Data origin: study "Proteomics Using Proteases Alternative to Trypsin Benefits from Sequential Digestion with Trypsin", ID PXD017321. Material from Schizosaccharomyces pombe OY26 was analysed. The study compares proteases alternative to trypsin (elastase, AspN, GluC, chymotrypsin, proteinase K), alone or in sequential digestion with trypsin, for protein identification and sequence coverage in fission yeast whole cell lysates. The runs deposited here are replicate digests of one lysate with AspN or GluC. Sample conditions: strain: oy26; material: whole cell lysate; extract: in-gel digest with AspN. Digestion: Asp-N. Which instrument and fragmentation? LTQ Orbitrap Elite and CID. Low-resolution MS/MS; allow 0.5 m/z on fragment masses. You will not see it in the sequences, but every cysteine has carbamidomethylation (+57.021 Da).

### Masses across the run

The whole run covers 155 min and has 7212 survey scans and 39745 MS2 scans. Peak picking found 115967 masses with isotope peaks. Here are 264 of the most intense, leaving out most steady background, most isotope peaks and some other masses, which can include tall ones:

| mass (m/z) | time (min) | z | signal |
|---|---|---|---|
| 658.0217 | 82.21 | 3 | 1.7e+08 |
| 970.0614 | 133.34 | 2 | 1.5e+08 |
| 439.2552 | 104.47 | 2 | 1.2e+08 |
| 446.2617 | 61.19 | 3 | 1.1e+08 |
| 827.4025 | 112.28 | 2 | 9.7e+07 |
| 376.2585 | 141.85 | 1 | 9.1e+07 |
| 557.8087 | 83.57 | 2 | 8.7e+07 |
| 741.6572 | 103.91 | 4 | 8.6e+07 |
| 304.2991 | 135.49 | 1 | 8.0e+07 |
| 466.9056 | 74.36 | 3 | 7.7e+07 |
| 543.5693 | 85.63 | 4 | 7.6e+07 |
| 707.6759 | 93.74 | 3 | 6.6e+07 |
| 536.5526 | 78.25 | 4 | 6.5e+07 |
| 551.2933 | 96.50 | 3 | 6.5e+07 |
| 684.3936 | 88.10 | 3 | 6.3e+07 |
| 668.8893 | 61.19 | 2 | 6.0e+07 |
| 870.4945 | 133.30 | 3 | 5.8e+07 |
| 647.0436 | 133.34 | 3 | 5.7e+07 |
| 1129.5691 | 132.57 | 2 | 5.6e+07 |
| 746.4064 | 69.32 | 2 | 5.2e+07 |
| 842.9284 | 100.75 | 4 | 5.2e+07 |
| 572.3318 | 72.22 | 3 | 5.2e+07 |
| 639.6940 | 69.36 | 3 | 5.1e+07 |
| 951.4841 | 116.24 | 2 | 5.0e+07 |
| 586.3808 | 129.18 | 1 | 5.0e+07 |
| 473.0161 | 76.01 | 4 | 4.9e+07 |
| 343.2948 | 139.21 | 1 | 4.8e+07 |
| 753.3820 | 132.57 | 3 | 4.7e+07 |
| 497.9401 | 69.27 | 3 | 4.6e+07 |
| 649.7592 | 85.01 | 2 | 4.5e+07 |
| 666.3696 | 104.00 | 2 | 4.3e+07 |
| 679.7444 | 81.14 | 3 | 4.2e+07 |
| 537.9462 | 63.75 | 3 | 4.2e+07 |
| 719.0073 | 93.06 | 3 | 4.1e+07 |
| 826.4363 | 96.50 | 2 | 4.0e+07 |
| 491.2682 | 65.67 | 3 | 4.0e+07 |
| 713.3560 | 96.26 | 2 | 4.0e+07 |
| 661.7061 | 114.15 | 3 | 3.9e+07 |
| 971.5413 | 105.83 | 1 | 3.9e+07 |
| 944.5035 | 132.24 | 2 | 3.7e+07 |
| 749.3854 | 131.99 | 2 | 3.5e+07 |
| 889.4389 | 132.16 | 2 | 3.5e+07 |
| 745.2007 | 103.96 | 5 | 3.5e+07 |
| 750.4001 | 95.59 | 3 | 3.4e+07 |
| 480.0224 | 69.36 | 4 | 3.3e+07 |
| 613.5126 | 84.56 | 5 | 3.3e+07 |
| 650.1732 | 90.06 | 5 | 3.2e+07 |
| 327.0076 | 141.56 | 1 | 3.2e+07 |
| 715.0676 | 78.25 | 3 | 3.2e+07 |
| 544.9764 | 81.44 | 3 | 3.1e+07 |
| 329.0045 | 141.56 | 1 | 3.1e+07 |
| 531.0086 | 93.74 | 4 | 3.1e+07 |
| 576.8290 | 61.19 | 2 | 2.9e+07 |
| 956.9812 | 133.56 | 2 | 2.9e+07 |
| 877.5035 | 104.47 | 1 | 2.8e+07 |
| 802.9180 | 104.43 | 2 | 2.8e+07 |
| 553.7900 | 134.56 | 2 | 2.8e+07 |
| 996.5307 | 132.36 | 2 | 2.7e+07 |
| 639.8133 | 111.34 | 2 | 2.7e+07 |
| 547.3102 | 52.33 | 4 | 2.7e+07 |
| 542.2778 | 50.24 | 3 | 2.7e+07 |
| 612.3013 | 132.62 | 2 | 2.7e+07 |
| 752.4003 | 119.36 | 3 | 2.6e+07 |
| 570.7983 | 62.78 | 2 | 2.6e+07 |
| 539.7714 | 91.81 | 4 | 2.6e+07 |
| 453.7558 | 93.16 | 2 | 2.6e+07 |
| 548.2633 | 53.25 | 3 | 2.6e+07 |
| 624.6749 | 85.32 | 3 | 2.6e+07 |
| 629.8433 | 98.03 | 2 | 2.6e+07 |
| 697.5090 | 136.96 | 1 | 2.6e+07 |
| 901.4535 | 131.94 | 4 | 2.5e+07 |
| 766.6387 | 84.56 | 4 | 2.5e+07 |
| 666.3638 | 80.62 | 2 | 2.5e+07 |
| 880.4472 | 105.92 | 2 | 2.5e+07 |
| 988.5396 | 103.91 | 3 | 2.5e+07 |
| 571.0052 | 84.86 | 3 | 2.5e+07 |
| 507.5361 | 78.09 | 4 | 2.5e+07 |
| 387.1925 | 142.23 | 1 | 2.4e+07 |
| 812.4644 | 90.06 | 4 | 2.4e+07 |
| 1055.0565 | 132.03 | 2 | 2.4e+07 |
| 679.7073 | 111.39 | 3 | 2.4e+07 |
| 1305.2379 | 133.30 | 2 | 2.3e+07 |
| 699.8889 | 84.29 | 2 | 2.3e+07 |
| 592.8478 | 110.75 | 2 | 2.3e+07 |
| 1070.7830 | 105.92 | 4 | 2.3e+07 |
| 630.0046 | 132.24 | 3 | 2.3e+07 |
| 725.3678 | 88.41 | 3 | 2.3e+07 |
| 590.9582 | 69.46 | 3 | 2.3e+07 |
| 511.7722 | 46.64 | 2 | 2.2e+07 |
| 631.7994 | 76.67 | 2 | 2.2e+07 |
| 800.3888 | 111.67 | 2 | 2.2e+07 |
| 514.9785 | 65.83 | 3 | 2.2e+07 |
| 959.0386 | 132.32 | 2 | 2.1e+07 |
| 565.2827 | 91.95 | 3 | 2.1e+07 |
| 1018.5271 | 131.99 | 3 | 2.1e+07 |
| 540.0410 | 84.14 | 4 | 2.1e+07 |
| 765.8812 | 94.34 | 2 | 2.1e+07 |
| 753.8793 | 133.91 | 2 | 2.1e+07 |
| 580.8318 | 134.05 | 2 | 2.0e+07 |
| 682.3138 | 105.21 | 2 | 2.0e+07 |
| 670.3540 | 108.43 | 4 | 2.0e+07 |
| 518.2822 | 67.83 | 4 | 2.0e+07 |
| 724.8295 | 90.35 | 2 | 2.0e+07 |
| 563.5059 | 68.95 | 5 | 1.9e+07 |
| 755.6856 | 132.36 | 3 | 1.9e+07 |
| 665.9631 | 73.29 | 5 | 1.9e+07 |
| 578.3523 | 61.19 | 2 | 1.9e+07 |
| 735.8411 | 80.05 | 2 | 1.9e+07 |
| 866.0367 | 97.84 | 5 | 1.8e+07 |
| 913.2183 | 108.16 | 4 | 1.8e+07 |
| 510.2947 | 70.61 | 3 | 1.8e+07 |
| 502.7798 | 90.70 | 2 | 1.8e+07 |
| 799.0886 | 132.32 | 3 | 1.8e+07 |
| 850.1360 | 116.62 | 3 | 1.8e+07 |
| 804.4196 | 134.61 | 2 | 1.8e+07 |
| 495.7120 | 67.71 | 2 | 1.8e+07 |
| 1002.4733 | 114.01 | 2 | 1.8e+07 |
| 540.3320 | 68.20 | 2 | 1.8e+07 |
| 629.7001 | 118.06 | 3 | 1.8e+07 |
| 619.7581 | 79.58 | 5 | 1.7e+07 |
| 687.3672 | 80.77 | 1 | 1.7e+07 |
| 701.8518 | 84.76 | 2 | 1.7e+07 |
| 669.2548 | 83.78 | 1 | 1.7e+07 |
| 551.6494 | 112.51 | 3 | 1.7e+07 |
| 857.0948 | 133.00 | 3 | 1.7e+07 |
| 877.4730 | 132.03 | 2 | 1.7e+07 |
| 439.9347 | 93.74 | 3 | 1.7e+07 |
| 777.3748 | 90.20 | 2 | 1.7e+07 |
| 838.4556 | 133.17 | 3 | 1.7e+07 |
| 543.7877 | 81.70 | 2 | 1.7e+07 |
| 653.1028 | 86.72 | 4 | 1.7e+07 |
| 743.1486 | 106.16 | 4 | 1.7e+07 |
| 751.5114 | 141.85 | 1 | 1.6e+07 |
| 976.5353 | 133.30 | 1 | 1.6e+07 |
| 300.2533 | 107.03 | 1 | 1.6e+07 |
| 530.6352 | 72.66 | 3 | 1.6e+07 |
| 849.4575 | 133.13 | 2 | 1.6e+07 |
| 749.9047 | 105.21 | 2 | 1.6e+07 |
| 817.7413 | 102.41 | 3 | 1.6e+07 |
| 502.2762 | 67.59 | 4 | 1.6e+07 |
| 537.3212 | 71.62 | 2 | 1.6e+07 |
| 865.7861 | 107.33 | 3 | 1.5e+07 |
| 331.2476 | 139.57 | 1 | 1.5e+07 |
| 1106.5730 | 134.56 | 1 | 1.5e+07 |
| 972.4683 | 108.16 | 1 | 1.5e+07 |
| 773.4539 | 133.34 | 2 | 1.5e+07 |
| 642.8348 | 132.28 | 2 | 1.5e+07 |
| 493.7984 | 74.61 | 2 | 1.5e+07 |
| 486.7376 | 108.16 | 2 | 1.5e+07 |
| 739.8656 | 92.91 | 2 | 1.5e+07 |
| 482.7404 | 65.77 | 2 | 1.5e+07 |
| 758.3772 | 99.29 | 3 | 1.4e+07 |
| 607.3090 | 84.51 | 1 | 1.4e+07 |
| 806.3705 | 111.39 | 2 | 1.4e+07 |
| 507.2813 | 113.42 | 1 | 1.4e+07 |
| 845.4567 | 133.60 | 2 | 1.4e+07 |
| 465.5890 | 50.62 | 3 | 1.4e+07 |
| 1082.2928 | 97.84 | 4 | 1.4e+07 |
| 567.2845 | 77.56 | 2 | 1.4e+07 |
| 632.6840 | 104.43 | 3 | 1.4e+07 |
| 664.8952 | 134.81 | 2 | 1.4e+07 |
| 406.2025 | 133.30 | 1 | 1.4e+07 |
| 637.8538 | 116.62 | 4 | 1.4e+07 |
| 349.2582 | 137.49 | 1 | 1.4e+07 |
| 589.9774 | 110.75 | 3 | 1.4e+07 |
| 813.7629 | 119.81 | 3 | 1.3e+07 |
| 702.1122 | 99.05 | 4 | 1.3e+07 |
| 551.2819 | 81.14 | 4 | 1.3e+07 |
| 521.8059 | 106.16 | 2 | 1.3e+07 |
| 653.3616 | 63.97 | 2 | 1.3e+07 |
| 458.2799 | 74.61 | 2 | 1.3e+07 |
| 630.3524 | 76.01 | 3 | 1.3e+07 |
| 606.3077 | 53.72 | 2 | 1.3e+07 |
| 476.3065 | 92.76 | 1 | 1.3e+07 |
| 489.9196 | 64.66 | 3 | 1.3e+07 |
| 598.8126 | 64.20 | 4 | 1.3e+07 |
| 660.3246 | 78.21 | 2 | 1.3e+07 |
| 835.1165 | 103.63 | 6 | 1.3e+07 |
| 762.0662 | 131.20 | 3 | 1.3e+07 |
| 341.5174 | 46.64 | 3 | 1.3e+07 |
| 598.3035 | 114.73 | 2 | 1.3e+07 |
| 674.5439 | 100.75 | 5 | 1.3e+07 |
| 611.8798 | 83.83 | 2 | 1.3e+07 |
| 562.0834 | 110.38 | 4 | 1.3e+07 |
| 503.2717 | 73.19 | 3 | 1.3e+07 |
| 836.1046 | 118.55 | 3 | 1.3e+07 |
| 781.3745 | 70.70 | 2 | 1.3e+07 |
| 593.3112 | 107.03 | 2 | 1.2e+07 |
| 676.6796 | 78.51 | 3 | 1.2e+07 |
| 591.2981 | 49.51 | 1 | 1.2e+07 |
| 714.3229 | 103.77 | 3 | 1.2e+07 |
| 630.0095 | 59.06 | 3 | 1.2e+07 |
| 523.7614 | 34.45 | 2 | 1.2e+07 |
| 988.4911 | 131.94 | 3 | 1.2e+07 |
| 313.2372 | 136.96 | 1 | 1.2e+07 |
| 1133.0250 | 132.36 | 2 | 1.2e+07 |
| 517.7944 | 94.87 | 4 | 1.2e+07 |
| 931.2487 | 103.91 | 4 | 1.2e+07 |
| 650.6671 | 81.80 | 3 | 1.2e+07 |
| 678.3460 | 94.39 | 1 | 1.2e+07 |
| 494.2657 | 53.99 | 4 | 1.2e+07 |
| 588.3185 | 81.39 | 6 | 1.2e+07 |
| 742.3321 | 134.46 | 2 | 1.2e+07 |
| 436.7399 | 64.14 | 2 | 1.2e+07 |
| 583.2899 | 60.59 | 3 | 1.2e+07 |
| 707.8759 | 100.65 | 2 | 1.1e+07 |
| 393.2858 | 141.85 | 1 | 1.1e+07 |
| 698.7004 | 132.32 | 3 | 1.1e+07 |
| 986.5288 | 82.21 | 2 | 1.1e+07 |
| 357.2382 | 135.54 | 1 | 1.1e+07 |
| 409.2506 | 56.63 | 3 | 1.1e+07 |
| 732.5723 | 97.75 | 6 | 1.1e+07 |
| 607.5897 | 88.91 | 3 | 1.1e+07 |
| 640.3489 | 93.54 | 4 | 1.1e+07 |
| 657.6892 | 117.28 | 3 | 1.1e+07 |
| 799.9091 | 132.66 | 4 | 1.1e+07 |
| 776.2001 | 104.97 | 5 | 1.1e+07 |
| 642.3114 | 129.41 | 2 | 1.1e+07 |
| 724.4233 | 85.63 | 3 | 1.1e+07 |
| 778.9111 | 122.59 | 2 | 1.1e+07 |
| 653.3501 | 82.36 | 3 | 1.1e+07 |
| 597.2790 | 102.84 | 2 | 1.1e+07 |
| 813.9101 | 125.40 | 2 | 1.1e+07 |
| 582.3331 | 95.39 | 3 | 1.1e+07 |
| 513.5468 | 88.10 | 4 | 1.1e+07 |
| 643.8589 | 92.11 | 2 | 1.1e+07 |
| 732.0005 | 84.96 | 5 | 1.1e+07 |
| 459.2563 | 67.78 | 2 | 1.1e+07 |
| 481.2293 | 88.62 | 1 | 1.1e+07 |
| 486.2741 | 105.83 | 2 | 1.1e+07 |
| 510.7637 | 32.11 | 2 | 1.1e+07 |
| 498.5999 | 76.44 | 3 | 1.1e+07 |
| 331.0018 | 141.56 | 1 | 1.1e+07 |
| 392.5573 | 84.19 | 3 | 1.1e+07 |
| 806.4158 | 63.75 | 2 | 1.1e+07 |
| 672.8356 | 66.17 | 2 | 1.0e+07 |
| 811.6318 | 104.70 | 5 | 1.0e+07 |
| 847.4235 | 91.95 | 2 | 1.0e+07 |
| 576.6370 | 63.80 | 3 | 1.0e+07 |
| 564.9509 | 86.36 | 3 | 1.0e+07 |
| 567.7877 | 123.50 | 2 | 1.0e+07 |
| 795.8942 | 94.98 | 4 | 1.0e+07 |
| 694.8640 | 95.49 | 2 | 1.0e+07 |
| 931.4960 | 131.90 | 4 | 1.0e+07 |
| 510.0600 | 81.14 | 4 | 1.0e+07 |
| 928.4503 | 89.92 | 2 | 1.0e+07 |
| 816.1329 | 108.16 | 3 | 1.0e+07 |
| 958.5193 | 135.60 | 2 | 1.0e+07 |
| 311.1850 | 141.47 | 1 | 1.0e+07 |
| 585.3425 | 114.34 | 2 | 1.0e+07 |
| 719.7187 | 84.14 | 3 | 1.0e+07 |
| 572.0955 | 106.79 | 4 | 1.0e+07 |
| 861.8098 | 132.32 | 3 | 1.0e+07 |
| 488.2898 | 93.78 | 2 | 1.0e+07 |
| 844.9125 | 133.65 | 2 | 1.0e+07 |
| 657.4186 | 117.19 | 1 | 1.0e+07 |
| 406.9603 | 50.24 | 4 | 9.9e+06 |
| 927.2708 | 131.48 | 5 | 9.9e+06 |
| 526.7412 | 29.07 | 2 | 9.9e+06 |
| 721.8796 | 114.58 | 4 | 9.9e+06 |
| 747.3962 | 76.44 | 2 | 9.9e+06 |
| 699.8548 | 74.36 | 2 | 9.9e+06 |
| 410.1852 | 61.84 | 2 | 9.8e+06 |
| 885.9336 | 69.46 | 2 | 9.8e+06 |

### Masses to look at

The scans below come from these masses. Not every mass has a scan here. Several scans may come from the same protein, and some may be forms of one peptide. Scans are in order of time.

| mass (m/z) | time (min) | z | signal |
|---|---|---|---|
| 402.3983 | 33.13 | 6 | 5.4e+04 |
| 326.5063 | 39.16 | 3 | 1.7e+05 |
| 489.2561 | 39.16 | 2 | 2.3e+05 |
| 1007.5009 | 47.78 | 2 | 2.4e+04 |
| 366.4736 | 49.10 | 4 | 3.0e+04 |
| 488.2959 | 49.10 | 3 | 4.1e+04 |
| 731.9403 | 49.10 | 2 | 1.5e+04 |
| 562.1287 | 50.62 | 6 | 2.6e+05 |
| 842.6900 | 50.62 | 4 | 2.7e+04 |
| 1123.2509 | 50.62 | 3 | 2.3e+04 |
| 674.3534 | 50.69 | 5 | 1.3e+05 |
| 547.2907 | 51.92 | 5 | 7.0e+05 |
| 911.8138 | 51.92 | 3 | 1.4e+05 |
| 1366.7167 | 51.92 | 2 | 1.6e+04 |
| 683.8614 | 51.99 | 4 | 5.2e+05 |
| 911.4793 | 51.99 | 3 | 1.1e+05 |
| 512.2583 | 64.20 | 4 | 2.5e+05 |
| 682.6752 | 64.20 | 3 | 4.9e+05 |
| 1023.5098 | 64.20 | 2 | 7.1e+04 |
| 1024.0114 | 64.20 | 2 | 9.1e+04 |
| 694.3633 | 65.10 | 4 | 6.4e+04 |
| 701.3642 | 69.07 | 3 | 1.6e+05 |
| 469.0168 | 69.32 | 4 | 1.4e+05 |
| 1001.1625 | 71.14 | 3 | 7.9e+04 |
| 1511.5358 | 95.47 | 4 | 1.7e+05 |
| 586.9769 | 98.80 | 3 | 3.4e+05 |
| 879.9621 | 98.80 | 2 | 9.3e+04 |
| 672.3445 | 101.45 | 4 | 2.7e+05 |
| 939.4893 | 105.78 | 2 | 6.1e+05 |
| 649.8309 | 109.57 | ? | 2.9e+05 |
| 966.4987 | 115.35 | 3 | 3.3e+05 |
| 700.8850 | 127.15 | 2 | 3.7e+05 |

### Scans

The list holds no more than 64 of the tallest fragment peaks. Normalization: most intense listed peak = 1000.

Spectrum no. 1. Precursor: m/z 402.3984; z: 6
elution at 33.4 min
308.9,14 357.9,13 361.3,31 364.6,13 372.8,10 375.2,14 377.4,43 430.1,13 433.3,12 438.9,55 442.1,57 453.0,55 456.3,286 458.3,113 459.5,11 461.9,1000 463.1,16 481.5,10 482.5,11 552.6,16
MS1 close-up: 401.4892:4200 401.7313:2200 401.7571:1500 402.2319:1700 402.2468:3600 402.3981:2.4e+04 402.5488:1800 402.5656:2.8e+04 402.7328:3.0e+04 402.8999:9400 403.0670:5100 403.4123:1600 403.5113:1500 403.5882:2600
Plausible peptides: unidentified

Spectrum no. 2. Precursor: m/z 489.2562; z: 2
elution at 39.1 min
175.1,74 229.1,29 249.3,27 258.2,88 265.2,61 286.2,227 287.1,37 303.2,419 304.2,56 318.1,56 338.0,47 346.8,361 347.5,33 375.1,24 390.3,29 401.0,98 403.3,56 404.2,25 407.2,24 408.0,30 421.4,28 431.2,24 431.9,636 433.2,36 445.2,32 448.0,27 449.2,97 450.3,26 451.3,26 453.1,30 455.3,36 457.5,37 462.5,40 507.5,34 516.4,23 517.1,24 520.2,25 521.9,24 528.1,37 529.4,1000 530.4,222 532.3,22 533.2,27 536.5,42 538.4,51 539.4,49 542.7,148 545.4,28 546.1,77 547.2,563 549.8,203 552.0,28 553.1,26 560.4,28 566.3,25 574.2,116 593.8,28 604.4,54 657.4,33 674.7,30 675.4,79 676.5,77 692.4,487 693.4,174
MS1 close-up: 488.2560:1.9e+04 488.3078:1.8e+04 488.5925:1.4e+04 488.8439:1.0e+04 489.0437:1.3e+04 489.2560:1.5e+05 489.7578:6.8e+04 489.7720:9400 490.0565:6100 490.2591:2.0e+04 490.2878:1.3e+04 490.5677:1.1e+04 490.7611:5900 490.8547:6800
Plausible peptides: {"DGIYPEKR": "99%"}
Fragment annotation: 175.1 y1+, 303.2 y2+, 529.4 y4+, 692.4 y5+, 346.8 y5++, 431.9 y7++, 286.2 b3+, 449.2 b4+, 431.2 b4-H2O+, 258.2 a3+, 450.3 b4+ iso1, 530.4 y4+ iso1, 693.4 y5+ iso1

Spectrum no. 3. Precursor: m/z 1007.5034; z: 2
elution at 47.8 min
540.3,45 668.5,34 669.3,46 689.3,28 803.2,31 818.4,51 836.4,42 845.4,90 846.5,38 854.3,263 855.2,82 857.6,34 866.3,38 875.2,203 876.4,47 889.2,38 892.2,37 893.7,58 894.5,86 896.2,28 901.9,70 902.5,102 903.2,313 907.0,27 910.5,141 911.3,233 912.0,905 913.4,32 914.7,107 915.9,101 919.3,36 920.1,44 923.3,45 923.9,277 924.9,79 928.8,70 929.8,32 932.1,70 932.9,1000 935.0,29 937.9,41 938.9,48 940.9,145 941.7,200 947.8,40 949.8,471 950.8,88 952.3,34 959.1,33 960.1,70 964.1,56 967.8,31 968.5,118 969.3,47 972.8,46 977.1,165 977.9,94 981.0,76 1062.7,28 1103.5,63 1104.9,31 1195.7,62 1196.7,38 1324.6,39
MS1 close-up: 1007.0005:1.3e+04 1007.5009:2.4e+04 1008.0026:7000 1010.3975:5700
Plausible peptides: {"DAHKSELEGVEEARRRM selected as M+1": "99%"}
Fragment annotation: 689.3 y5+, 818.4 y6+, 1103.5 y9+, 949.8 y16++, 910.5 b8+, 1195.7 b11+, 1324.6 b12+, 932.9 b16++, 845.4 y14++ or b15-H2O++, 1196.7 b11+ iso1

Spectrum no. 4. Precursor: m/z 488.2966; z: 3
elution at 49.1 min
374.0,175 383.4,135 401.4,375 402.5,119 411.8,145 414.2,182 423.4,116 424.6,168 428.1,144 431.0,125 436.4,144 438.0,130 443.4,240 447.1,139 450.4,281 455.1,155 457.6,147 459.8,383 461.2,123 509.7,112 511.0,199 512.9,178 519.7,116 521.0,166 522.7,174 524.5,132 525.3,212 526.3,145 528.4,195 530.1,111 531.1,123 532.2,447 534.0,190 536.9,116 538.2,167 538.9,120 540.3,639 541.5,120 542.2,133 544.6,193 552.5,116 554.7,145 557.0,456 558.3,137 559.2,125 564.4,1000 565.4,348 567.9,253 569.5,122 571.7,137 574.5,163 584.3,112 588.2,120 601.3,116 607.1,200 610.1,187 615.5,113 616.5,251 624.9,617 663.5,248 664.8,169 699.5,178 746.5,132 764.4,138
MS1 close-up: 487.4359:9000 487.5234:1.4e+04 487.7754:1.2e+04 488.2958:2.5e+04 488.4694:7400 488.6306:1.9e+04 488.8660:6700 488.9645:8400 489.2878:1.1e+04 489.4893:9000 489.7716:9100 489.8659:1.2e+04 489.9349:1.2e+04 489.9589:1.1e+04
Plausible peptides: {"TNNLKKTVYLIR": "99%"}
Fragment annotation: 401.4 y3+, 564.4 y4+, 663.5 y5+, 447.1 y7++, 511.0 y8++, 699.5 b6+, 450.4 b8++, 532.2 b9++, 402.5 y3+ iso1, 565.4 y4+ iso1

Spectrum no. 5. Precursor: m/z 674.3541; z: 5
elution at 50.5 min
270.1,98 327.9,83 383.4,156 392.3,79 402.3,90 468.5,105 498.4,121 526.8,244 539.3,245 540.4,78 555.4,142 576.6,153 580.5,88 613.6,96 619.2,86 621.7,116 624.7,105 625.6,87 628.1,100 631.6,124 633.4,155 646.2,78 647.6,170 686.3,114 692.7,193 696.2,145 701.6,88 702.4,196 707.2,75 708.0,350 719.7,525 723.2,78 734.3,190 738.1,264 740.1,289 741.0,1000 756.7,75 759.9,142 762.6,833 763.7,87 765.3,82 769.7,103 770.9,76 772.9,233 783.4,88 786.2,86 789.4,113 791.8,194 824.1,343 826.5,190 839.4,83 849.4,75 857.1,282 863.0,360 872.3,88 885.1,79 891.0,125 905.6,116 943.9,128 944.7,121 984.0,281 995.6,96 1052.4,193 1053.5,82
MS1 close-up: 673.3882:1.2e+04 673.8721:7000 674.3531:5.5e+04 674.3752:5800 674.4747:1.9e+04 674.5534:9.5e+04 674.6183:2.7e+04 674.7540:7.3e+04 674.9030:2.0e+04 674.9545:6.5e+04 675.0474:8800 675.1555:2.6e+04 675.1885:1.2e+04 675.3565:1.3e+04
Plausible peptides: {"TNNLKKTVYLIRHGQAQHNVGPDEDHNIR": "99%"}
Fragment annotation: 402.3 y3+, 539.3 y4+, 327.9 y5++, 783.4 y6+, 392.3 y6++, 995.6 y8+, 498.4 y8++, 1052.4 y9+, 633.4 y11++, 723.2 b12++, 863.0 b23+++, 765.3 y6-H2O+, 270.1 y2-H2O+ or y4++, 824.1 y21+++ or b22+++, 540.4 y4+ iso1, 1053.5 y9+ iso1

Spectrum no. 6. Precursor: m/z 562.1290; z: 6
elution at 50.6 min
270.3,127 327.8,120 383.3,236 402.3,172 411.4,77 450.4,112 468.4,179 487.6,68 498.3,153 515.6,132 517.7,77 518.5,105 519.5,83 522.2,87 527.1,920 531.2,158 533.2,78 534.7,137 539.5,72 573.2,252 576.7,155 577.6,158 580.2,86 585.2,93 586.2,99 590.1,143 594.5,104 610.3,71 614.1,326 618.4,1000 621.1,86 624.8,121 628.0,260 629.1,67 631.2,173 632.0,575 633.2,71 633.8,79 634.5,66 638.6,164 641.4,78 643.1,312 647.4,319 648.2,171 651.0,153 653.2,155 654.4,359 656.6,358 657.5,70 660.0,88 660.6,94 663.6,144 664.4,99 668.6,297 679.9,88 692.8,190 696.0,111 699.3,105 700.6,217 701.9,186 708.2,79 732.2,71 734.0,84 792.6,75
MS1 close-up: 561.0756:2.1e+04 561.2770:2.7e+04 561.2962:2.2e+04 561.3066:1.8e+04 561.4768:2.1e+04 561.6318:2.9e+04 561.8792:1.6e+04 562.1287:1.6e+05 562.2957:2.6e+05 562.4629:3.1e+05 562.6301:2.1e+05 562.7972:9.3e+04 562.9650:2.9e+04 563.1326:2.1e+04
Plausible peptides: {"TNNLKKTVYLIRHGQAQHNVGPDEDHNIR": "90%"}
Fragment annotation: 402.3 y3+, 654.4 y5+, 527.1 y9++, 699.3 b6+, 270.3 y4++ or y2-H2O+, 701.9 y12++ or b18+++

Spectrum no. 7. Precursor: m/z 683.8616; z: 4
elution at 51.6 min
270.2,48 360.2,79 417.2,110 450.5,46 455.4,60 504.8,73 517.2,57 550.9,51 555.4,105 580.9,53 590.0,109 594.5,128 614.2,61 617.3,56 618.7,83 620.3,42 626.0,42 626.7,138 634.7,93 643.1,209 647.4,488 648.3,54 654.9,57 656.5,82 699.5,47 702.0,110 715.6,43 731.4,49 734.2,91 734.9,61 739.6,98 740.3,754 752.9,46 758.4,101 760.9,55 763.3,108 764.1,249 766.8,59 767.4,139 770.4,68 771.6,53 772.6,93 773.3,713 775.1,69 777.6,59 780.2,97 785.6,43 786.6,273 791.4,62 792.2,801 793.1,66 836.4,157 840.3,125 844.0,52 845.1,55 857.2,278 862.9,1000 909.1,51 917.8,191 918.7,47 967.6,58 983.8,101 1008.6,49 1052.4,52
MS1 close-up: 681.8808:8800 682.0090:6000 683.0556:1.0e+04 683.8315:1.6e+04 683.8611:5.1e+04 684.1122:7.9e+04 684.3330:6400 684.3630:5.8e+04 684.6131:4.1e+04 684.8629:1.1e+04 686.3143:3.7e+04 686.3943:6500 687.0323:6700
Compared with scan 5, this peptide measures about 635.32 Da lighter. Recurring here: scan 5's b23+++. Shifted by that mass: scan 5's y8+ to 360.2 (y3+ here), y9+ to 417.2 (y4+ here).
Plausible peptides: {"TNNLKKTVYLIRHGQAQHNVGPDE": "99%"}
Fragment annotation: 360.2 y3+, 417.2 y4+, 767.4 y7+, 836.4 y15++, 917.8 y16++, 699.5 b6+, 791.4 b13++, 590.0 b15+++, 983.8 b17++, 1052.4 b18++, 702.0 b18+++, 773.3 b20+++, 862.9 b23+++

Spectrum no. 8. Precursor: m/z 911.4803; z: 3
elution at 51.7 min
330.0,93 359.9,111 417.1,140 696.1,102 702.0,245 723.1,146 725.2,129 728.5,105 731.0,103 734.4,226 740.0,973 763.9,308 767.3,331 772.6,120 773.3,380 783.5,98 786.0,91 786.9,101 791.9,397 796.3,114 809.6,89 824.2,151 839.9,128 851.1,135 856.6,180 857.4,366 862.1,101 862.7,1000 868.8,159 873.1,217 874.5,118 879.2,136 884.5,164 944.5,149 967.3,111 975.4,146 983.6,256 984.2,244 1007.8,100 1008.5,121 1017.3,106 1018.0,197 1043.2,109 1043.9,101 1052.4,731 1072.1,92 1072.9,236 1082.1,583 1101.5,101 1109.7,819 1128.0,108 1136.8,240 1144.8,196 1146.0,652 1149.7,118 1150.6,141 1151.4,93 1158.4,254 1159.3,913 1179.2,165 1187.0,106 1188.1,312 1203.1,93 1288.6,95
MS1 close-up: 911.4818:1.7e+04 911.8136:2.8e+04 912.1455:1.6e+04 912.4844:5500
Same neutral mass as scan 7, in a different charge state and at about the same time. Recurring here: scan 7's b17++, b18++, b18+++, b23+++, y4+ and y7+.
Plausible peptides: {"TNNLKKTVYLIRHGQAQHNVGPDE": "99%"}
Fragment annotation: 417.1 y4+, 767.3 y7+, 1288.6 y12+, 967.3 y17++, 1146.0 y20++, 330.0 b3+, 884.5 b15++, 983.6 b17++, 1052.4 b18++, 702.0 b18+++, 740.0 b19+++, 862.7 b23+++, 1043.2 b18-H2O++, 1149.7 b20-H2O++, 723.1 b12++ or y13++, 791.9 b13++ or b21+++

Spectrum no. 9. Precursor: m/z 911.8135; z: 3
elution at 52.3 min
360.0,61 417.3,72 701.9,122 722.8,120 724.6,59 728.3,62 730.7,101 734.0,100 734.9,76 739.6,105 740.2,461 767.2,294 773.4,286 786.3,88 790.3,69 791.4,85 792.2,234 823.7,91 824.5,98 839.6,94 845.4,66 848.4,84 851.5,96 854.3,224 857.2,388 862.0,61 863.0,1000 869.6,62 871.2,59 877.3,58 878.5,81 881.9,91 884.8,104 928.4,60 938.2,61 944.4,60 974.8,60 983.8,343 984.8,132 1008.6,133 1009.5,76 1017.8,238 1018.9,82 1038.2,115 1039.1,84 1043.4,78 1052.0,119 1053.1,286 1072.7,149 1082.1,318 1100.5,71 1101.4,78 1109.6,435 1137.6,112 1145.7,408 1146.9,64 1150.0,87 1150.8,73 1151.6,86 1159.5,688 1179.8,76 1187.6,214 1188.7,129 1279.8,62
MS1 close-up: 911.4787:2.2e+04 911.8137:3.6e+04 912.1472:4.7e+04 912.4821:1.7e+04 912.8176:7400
Plausible peptides: {"TNNLKKTVYLIRHGQAQHNVGPDE selected as M+1": "85%", "something unlisted": "15%"}
Fragment annotation: 360.0 y3+, 417.3 y4+, 767.2 y7+, 1151.6 y11+, 1017.8 y18++, 1145.7 y20++, 791.4 b13++, 983.8 b17++, 1052.0 b18++, 701.9 b18+++, 1109.6 b19++, 740.2 b19+++, 1187.6 b21++, 824.5 b22+++, 863.0 b23+++, 877.3 y8-H2O+, 1008.6 y18-H2O++, 1072.7 y19-H2O++, 974.8 b17-H2O++, 722.8 y13++ or b12++

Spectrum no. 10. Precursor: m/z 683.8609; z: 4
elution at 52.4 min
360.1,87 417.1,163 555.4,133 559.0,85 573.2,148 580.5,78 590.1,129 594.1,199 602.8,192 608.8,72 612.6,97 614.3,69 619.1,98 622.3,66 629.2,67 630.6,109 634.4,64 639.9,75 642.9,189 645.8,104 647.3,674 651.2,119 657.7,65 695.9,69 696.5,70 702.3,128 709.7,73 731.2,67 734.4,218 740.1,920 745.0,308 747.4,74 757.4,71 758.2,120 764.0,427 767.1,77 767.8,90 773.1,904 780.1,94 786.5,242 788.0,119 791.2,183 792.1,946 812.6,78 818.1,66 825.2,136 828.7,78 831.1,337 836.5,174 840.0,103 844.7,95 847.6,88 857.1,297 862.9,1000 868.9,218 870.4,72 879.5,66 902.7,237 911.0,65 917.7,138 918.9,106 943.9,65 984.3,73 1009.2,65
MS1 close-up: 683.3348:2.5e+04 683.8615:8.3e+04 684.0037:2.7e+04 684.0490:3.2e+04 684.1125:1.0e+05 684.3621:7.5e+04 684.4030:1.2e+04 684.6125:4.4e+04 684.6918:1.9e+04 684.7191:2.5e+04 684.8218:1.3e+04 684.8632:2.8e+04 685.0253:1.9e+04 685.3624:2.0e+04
Same precursor as scan 7. The peaks in common include scan 7's b20+++, b23+++, y3+, y4+ and y16++.
Plausible peptides: {"TNNLKKTVYLIRHGQAQHNVGPDE": "90%"}
Fragment annotation: 360.1 y3+, 417.1 y4+, 917.7 y16++, 840.0 y22+++, 740.1 b19+++, 773.1 b20+++, 862.9 b23+++

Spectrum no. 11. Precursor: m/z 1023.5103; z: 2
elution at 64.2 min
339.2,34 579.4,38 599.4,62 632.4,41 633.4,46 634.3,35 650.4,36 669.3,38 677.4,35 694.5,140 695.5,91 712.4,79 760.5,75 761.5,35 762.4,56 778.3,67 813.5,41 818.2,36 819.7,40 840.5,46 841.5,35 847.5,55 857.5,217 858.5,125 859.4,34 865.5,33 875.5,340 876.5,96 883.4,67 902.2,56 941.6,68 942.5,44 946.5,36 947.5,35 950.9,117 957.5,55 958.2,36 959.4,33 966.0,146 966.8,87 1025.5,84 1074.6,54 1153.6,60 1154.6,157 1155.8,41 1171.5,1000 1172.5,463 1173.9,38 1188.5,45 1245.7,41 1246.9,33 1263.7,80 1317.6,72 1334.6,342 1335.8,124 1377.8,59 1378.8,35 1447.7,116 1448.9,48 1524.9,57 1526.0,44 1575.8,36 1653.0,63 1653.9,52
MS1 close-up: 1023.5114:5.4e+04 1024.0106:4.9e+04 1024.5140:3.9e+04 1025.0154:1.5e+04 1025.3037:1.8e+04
Plausible peptides: {"DKLNKLYPKYNFQSCQ": "99%"}
Fragment annotation: 669.3 y5+, 946.5 y7+, 1074.6 y8+, 1171.5 y9+, 1334.6 y10+, 1447.7 y11+, 1575.8 y12+, 966.0 y15++, 599.4 b5+, 712.4 b6+, 875.5 b7+, 1263.7 b10+, 1377.8 b11+, 1524.9 b12+, 1653.0 b13+, 950.9 b15++, 1153.6 y9-H2O+, 1154.6 y9-NH3+, 1317.6 y10-NH3+, 339.2 b3-H2O+, 694.5 b6-H2O+, 857.5 b7-H2O+, 1245.7 b10-H2O+, 847.5 a7+, 876.5 b7+ iso1, 1155.8 y9-NH3+ iso1, 1172.5 y9+ iso1, 1335.8 y10+ iso1, 1378.8 b11+ iso1, 1448.9 y11+ iso1, 1526.0 b12+ iso1, 1653.9 b13+ iso1

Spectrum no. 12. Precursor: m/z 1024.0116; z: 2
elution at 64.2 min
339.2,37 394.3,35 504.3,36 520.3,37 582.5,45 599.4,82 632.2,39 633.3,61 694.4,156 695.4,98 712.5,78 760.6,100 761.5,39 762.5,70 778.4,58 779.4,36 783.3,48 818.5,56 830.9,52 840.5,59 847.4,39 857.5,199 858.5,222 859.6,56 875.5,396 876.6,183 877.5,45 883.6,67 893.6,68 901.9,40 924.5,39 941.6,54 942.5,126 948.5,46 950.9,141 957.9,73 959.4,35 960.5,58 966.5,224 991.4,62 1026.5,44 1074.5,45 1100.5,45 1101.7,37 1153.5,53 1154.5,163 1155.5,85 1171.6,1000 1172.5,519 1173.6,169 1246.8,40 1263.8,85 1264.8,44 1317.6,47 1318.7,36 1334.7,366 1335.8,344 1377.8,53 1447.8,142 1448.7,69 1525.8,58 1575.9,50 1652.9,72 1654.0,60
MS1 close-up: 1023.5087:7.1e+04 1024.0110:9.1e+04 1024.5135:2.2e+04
Plausible peptides: {"DKLNKLYPKYNFQSCQ selected as M+1": "99%"}
Fragment annotation: 394.3 y3+, 783.3 y6+, 1074.5 y8+, 1171.6 y9+, 1334.7 y10+, 1447.8 y11+, 1575.9 y12+, 599.4 b5+, 712.5 b6+, 875.5 b7+, 1263.8 b10+, 1377.8 b11+, 1652.9 b13+, 504.3 y4-H2O+, 1153.5 y9-H2O+, 1154.5 y9-NH3+, 1317.6 y10-NH3+, 339.2 b3-H2O+, 582.5 b5-NH3+, 694.4 b6-H2O+, 857.5 b7-H2O+, 858.5 b7-NH3+, 1246.8 b10-NH3+, 859.6 b7-NH3+ iso1, 876.6 b7+ iso1, 1155.5 y9-NH3+ iso1, 1172.5 y9+ iso1, 1264.8 b10+ iso1, 1318.7 y10-NH3+ iso1, 1335.8 y10+ iso1, 1448.7 y11+ iso1, 1654.0 b13+ iso1

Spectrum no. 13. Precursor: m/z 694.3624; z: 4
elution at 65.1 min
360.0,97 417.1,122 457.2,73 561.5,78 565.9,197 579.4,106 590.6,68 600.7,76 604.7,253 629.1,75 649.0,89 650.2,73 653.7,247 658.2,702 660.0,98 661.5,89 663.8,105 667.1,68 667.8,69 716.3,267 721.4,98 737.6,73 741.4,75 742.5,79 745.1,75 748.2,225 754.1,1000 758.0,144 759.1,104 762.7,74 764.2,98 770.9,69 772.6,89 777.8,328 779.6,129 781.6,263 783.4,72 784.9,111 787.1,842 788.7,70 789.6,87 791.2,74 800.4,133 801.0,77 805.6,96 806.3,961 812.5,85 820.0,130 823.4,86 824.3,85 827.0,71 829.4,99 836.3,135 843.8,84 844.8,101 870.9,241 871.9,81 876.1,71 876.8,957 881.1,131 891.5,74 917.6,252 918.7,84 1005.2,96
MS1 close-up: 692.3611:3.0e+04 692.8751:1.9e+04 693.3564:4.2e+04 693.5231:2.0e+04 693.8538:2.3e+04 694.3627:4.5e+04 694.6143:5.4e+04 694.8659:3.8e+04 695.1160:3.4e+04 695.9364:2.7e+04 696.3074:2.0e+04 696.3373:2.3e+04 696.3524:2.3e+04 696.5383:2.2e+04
Against scan 8, the neutral mass is about 42.00 Da heavier. Recurring here: that scan's y4+. Shifted by that mass, divided by the ion's charge: that scan's b19+++ to 754.1, b23+++ to 876.8.
Plausible peptides: {"(ac)-TNNLKKTVYLIRHGQAQHNVGPDE": "90%"}
Fragment annotation: 360.0 y3+, 417.1 y4+, 779.6 y14++, 836.3 y15++, 917.6 y16++, 741.4 b6+, 812.5 b13++, 754.1 b19+++, 787.1 b20+++, 806.3 b21+++, 876.8 b23+++, 827.0 y15-H2O++

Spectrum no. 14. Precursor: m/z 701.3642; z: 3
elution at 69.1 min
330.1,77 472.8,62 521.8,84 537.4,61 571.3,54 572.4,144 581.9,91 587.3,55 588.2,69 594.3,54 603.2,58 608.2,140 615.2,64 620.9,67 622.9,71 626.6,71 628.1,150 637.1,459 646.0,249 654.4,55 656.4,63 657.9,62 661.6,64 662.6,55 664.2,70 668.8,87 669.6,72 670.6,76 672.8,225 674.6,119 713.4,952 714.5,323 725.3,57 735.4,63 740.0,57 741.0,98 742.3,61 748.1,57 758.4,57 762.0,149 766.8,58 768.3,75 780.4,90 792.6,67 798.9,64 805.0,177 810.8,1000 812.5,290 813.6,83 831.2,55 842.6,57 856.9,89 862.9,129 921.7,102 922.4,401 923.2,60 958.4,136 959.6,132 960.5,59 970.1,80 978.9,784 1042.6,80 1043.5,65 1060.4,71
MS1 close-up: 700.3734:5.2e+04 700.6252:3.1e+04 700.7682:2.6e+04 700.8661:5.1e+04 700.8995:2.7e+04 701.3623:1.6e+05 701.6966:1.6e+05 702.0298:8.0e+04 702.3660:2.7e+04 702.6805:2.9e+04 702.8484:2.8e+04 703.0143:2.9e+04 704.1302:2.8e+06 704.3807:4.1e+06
Plausible peptides: {"DSGETKQNTVTEVPRTVLQ": "90%"}
Fragment annotation: 713.4 y6+, 812.5 y7+, 1042.6 y9+, 1060.4 b10+, 646.0 b12++, 978.9 b18++, 521.8 y9++ or b10-H2O++, 572.4 b11-H2O++ or y15+++, 922.4 y16++ or b17++, 714.5 y6+ iso1, 813.6 y7+ iso1

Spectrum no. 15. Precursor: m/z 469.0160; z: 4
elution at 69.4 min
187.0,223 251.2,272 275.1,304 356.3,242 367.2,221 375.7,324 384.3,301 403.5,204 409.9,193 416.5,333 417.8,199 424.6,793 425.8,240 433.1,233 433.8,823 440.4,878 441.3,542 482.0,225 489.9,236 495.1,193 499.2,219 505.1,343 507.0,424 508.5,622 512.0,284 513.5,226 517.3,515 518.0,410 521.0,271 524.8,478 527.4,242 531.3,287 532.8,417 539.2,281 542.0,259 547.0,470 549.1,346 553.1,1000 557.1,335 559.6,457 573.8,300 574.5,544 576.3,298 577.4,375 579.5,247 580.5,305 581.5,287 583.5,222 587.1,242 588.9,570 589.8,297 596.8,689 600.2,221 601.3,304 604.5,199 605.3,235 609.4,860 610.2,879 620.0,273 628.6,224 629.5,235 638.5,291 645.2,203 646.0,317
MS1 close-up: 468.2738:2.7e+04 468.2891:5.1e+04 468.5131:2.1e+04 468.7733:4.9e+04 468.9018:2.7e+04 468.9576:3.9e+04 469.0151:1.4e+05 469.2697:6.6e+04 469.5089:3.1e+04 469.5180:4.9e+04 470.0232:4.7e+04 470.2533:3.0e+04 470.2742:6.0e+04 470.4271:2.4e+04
Plausible peptides: no peptide assigned

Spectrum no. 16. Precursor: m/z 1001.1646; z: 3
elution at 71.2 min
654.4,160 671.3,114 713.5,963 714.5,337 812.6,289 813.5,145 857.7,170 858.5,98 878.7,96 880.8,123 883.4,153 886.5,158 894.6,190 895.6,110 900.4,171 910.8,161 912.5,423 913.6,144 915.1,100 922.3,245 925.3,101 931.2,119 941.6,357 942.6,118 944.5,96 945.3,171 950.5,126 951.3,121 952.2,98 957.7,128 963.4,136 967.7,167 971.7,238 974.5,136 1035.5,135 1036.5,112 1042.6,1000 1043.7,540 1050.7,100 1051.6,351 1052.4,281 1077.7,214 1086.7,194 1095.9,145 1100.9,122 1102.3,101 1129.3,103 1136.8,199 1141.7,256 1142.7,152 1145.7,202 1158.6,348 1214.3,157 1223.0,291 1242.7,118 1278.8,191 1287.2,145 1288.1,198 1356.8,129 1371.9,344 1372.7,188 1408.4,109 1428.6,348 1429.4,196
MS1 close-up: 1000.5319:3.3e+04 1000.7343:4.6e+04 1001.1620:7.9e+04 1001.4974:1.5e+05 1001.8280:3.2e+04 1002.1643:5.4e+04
Compared with scan 14, this peptide measures about 899.40 Da heavier. Recurring here: that scan's y6+, y7+ and y9+. Shifted by that mass, divided by the ion's charge: that scan's b18++ to 1428.6 (b26++ here).
Plausible peptides: {"SVNQEENVDSGETKQNTVTEVPRTVLQ": "99%"}
Fragment annotation: 713.5 y6+, 812.6 y7+, 941.6 y8+, 1042.6 y9+, 1141.7 y10+, 1242.7 y11+, 1356.8 y12+, 857.7 y15++, 950.5 y17++, 1051.6 y19++, 1158.6 y21++, 1287.2 y23++, 1408.4 y25++, 900.4 b8+, 931.2 b17++, 1371.9 b25++, 1428.6 b26++, 971.7 b18-H2O++, 714.5 y6+ iso1, 813.5 y7+ iso1, 942.6 y8+ iso1, 1043.7 y9+ iso1, 1142.7 y10+ iso1

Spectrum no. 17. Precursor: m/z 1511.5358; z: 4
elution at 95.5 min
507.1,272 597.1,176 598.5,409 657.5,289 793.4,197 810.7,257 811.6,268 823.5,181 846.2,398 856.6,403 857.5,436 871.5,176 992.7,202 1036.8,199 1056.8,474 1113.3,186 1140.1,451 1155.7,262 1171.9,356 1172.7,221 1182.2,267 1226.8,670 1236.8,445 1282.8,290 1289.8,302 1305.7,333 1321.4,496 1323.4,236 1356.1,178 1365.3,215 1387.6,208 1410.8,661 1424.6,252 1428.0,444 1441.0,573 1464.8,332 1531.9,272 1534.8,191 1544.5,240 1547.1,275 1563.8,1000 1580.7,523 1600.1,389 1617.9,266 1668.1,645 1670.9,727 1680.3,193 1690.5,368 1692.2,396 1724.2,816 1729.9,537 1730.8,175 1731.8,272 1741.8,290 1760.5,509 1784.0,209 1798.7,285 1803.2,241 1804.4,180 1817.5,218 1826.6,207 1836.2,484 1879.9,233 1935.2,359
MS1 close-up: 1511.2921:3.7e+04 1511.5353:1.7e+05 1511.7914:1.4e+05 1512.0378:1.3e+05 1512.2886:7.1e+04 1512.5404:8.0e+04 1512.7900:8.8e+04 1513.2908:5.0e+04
Plausible peptides: none found

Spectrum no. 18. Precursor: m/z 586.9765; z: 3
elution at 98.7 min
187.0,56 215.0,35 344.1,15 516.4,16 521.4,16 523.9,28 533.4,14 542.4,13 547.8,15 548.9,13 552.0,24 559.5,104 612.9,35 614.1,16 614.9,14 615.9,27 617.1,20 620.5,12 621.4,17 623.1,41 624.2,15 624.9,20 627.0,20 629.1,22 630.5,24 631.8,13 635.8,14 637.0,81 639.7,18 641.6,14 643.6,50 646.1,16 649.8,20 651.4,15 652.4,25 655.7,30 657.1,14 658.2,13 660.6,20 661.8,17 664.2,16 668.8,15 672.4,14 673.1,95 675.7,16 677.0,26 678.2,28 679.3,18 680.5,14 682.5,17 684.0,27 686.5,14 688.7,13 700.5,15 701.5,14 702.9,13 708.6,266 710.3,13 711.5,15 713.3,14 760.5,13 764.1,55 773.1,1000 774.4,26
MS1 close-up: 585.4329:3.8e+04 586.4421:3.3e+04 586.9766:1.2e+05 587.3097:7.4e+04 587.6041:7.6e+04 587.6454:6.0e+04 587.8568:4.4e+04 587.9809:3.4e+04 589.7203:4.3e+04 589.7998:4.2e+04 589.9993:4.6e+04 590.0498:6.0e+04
Plausible peptides: {"DVEANIAALMQATKQR": "90%"}
Fragment annotation: 523.9 y9++, 559.5 y10++, 615.9 y11++, 673.1 y12++, 708.6 y13++, 773.1 y14++, 215.0 b2+, 187.0 a2+

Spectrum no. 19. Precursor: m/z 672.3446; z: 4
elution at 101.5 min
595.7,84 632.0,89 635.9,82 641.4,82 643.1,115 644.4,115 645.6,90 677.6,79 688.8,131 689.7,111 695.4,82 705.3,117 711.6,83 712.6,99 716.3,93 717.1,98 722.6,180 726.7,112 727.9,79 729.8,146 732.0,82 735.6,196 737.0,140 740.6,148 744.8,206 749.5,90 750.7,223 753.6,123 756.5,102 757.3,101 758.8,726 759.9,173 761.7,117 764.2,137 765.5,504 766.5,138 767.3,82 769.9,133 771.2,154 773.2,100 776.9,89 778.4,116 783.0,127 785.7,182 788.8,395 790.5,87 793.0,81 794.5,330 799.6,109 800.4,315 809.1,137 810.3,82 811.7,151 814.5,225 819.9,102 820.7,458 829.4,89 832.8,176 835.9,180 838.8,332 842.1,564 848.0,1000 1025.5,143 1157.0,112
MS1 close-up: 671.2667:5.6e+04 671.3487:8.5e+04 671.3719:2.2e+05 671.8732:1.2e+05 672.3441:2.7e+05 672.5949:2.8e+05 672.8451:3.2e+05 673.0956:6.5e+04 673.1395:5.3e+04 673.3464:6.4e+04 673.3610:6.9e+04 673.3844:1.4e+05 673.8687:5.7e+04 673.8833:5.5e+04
Plausible peptides: {"DIGLELDKLNKLYPKYNFQSCQ": "40%", "VPGGKKKDMSKVEEYKESYEEII": "5%", "something unlisted": "55%"}
Another sequence also explains some of the peaks.
Fragment annotation (best match): 788.8 y12++, 641.4 b6+, 756.5 b7+, 758.8 b13++, 765.5 b19+++, 794.5 b20+++

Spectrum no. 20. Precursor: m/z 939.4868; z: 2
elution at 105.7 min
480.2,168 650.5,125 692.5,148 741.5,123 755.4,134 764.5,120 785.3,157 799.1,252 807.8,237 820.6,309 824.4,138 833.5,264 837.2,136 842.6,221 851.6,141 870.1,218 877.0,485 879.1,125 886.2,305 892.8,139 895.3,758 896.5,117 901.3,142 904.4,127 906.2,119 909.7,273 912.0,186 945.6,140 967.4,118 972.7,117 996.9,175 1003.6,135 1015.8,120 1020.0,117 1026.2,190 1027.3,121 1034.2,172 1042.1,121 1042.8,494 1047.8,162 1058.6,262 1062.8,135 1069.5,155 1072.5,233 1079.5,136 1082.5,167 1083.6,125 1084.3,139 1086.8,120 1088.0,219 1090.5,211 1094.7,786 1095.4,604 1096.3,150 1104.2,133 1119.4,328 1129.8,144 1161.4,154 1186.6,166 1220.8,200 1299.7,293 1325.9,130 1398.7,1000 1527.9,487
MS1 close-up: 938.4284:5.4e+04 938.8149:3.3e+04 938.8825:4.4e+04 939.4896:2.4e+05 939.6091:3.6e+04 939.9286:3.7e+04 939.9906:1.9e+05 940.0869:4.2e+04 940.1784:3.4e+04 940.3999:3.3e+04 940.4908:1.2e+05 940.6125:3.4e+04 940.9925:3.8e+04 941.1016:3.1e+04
Plausible peptides: {"DLVQTTTGELKLVESSSA": "99%"}
Fragment annotation: 480.2 y5+, 692.5 y7+, 820.6 y8+, 1062.8 y10+, 1119.4 y11+, 1220.8 y12+, 945.6 b9+, 1058.6 b10+, 1186.6 b11+, 1299.7 b12+, 1398.7 b13+, 1527.9 b14+, 895.3 b17++, 741.5 b7-H2O+

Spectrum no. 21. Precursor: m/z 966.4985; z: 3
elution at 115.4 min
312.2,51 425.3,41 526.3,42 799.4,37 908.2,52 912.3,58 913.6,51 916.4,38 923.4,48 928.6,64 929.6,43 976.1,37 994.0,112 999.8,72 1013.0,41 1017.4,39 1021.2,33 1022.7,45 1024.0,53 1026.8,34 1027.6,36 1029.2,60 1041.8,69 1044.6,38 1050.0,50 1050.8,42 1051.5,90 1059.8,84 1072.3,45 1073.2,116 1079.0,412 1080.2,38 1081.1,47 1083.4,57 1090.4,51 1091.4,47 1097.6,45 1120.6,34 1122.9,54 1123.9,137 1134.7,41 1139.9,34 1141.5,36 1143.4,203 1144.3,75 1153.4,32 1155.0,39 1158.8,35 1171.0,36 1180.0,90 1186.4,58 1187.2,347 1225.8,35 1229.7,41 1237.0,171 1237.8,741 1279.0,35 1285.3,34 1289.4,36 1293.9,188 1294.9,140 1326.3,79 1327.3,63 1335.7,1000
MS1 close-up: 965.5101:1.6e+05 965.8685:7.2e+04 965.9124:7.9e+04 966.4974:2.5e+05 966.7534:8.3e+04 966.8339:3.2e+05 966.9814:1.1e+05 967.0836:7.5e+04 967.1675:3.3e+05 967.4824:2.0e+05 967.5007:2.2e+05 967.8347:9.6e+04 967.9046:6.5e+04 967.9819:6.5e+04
Plausible peptides: {"DPVLTSEGIEQCEALAKELESKQIPI": "90%"}
Fragment annotation: 1079.0 y19++, 1143.4 y20++, 1237.0 y22++, 1293.9 y23++, 312.2 b3+, 425.3 b4+, 526.3 b5+, 799.4 b8+

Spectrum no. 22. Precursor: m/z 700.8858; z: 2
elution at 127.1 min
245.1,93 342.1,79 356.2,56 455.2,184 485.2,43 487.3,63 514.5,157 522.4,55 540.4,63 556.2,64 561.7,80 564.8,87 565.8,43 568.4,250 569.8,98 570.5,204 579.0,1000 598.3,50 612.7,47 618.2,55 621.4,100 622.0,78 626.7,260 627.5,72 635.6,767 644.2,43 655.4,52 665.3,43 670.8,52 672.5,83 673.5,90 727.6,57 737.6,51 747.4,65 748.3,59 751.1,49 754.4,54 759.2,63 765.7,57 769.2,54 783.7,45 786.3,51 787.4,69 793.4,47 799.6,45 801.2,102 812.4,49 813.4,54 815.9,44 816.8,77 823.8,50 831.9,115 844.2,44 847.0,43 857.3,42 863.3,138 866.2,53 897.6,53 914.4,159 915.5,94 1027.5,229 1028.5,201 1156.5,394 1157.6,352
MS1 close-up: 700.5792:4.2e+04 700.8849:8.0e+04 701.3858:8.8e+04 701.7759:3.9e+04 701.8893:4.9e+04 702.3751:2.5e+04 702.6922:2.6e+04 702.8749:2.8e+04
Plausible peptides: {"DNSLKNELLELI": "99%"}
Fragment annotation: 245.1 y2+, 487.3 y4+, 801.2 b7+, 914.4 b8+, 1027.5 b9+, 514.5 b9++, 1156.5 b10+, 579.0 b10++, 635.6 b11++, 356.2 y3-H2O+, 540.4 b5-H2O+, 915.5 b8+ iso1, 1157.6 b10+ iso1

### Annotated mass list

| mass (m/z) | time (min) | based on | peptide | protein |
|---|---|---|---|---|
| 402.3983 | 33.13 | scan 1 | unassigned | - |
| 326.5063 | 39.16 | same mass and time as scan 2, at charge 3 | DGIYPEKR | SPAC5H10.03 |
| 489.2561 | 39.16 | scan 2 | DGIYPEKR | SPAC5H10.03 |
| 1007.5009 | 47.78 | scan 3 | DAHKSELEGVEEARRRM selected as M+1 | rpn3 |
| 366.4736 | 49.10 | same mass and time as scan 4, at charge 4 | TNNLKKTVYLIR | SPAC5H10.03 |
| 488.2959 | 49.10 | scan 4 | TNNLKKTVYLIR | SPAC5H10.03 |
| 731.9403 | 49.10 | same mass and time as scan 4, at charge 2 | TNNLKKTVYLIR | SPAC5H10.03 |
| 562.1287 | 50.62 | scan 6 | TNNLKKTVYLIRHGQAQHNVGPDEDHNIR | SPAC5H10.03 |
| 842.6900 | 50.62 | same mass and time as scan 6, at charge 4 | TNNLKKTVYLIRHGQAQHNVGPDEDHNIR | SPAC5H10.03 |
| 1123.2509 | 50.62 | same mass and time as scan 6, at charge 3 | TNNLKKTVYLIRHGQAQHNVGPDEDHNIR | SPAC5H10.03 |
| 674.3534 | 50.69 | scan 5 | TNNLKKTVYLIRHGQAQHNVGPDEDHNIR | SPAC5H10.03 |
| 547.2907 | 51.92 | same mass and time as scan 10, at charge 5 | TNNLKKTVYLIRHGQAQHNVGPDE | SPAC5H10.03 |
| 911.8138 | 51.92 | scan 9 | TNNLKKTVYLIRHGQAQHNVGPDE selected as M+1 | SPAC5H10.03 |
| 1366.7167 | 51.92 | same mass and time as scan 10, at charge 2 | TNNLKKTVYLIRHGQAQHNVGPDE | SPAC5H10.03 |
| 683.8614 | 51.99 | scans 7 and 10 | TNNLKKTVYLIRHGQAQHNVGPDE | SPAC5H10.03 |
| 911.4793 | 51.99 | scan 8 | TNNLKKTVYLIRHGQAQHNVGPDE | SPAC5H10.03 |
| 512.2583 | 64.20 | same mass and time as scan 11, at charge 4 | DKLNKLYPKYNFQSCQ | SPAC5H10.03 |
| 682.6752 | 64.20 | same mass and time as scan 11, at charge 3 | DKLNKLYPKYNFQSCQ | SPAC5H10.03 |
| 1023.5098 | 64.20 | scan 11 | DKLNKLYPKYNFQSCQ | SPAC5H10.03 |
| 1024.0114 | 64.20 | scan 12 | DKLNKLYPKYNFQSCQ selected as M+1 | SPAC5H10.03 |
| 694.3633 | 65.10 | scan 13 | (ac)-TNNLKKTVYLIRHGQAQHNVGPDE | SPAC5H10.03 |
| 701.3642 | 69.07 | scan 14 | DSGETKQNTVTEVPRTVLQ | rpn3 |
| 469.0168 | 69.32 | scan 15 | unassigned | - |
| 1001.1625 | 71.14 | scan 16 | SVNQEENVDSGETKQNTVTEVPRTVLQ | rpn3 |
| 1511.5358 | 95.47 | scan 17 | unassigned | - |
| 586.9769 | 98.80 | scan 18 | DVEANIAALMQATKQR | rpn3 |
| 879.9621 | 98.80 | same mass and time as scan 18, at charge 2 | DVEANIAALMQATKQR | rpn3 |
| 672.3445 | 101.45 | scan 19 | DIGLELDKLNKLYPKYNFQSCQ (only a guess) | SPAC5H10.03, if the peptide is right |
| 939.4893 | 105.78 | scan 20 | DLVQTTTGELKLVESSSA | SPAC5H10.03 |
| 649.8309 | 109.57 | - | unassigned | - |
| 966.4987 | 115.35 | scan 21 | DPVLTSEGIEQCEALAKELESKQIPI | SPAC5H10.03 |
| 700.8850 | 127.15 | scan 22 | DNSLKNELLELI | rpn3 |

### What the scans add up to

- Scans 2, 4, 5, 6, 7, 8, 9, 10, 11, 12, 13, 20 and 21: 7 peptides of Probable phosphatase SPAC5H10.03 (SPAC5H10.03, Q09676). These scans cover residues 2-56, 110-133 and 202-219 of its 219 residues. Scan 19 may belong here too.
- Scans 3, 14, 16, 18 and 22: 5 peptides of Probable 26S proteasome regulatory subunit rpn3 (rpn3, O42897). These scans cover residues 12-54, 89-100 and 462-478 of its 497 residues.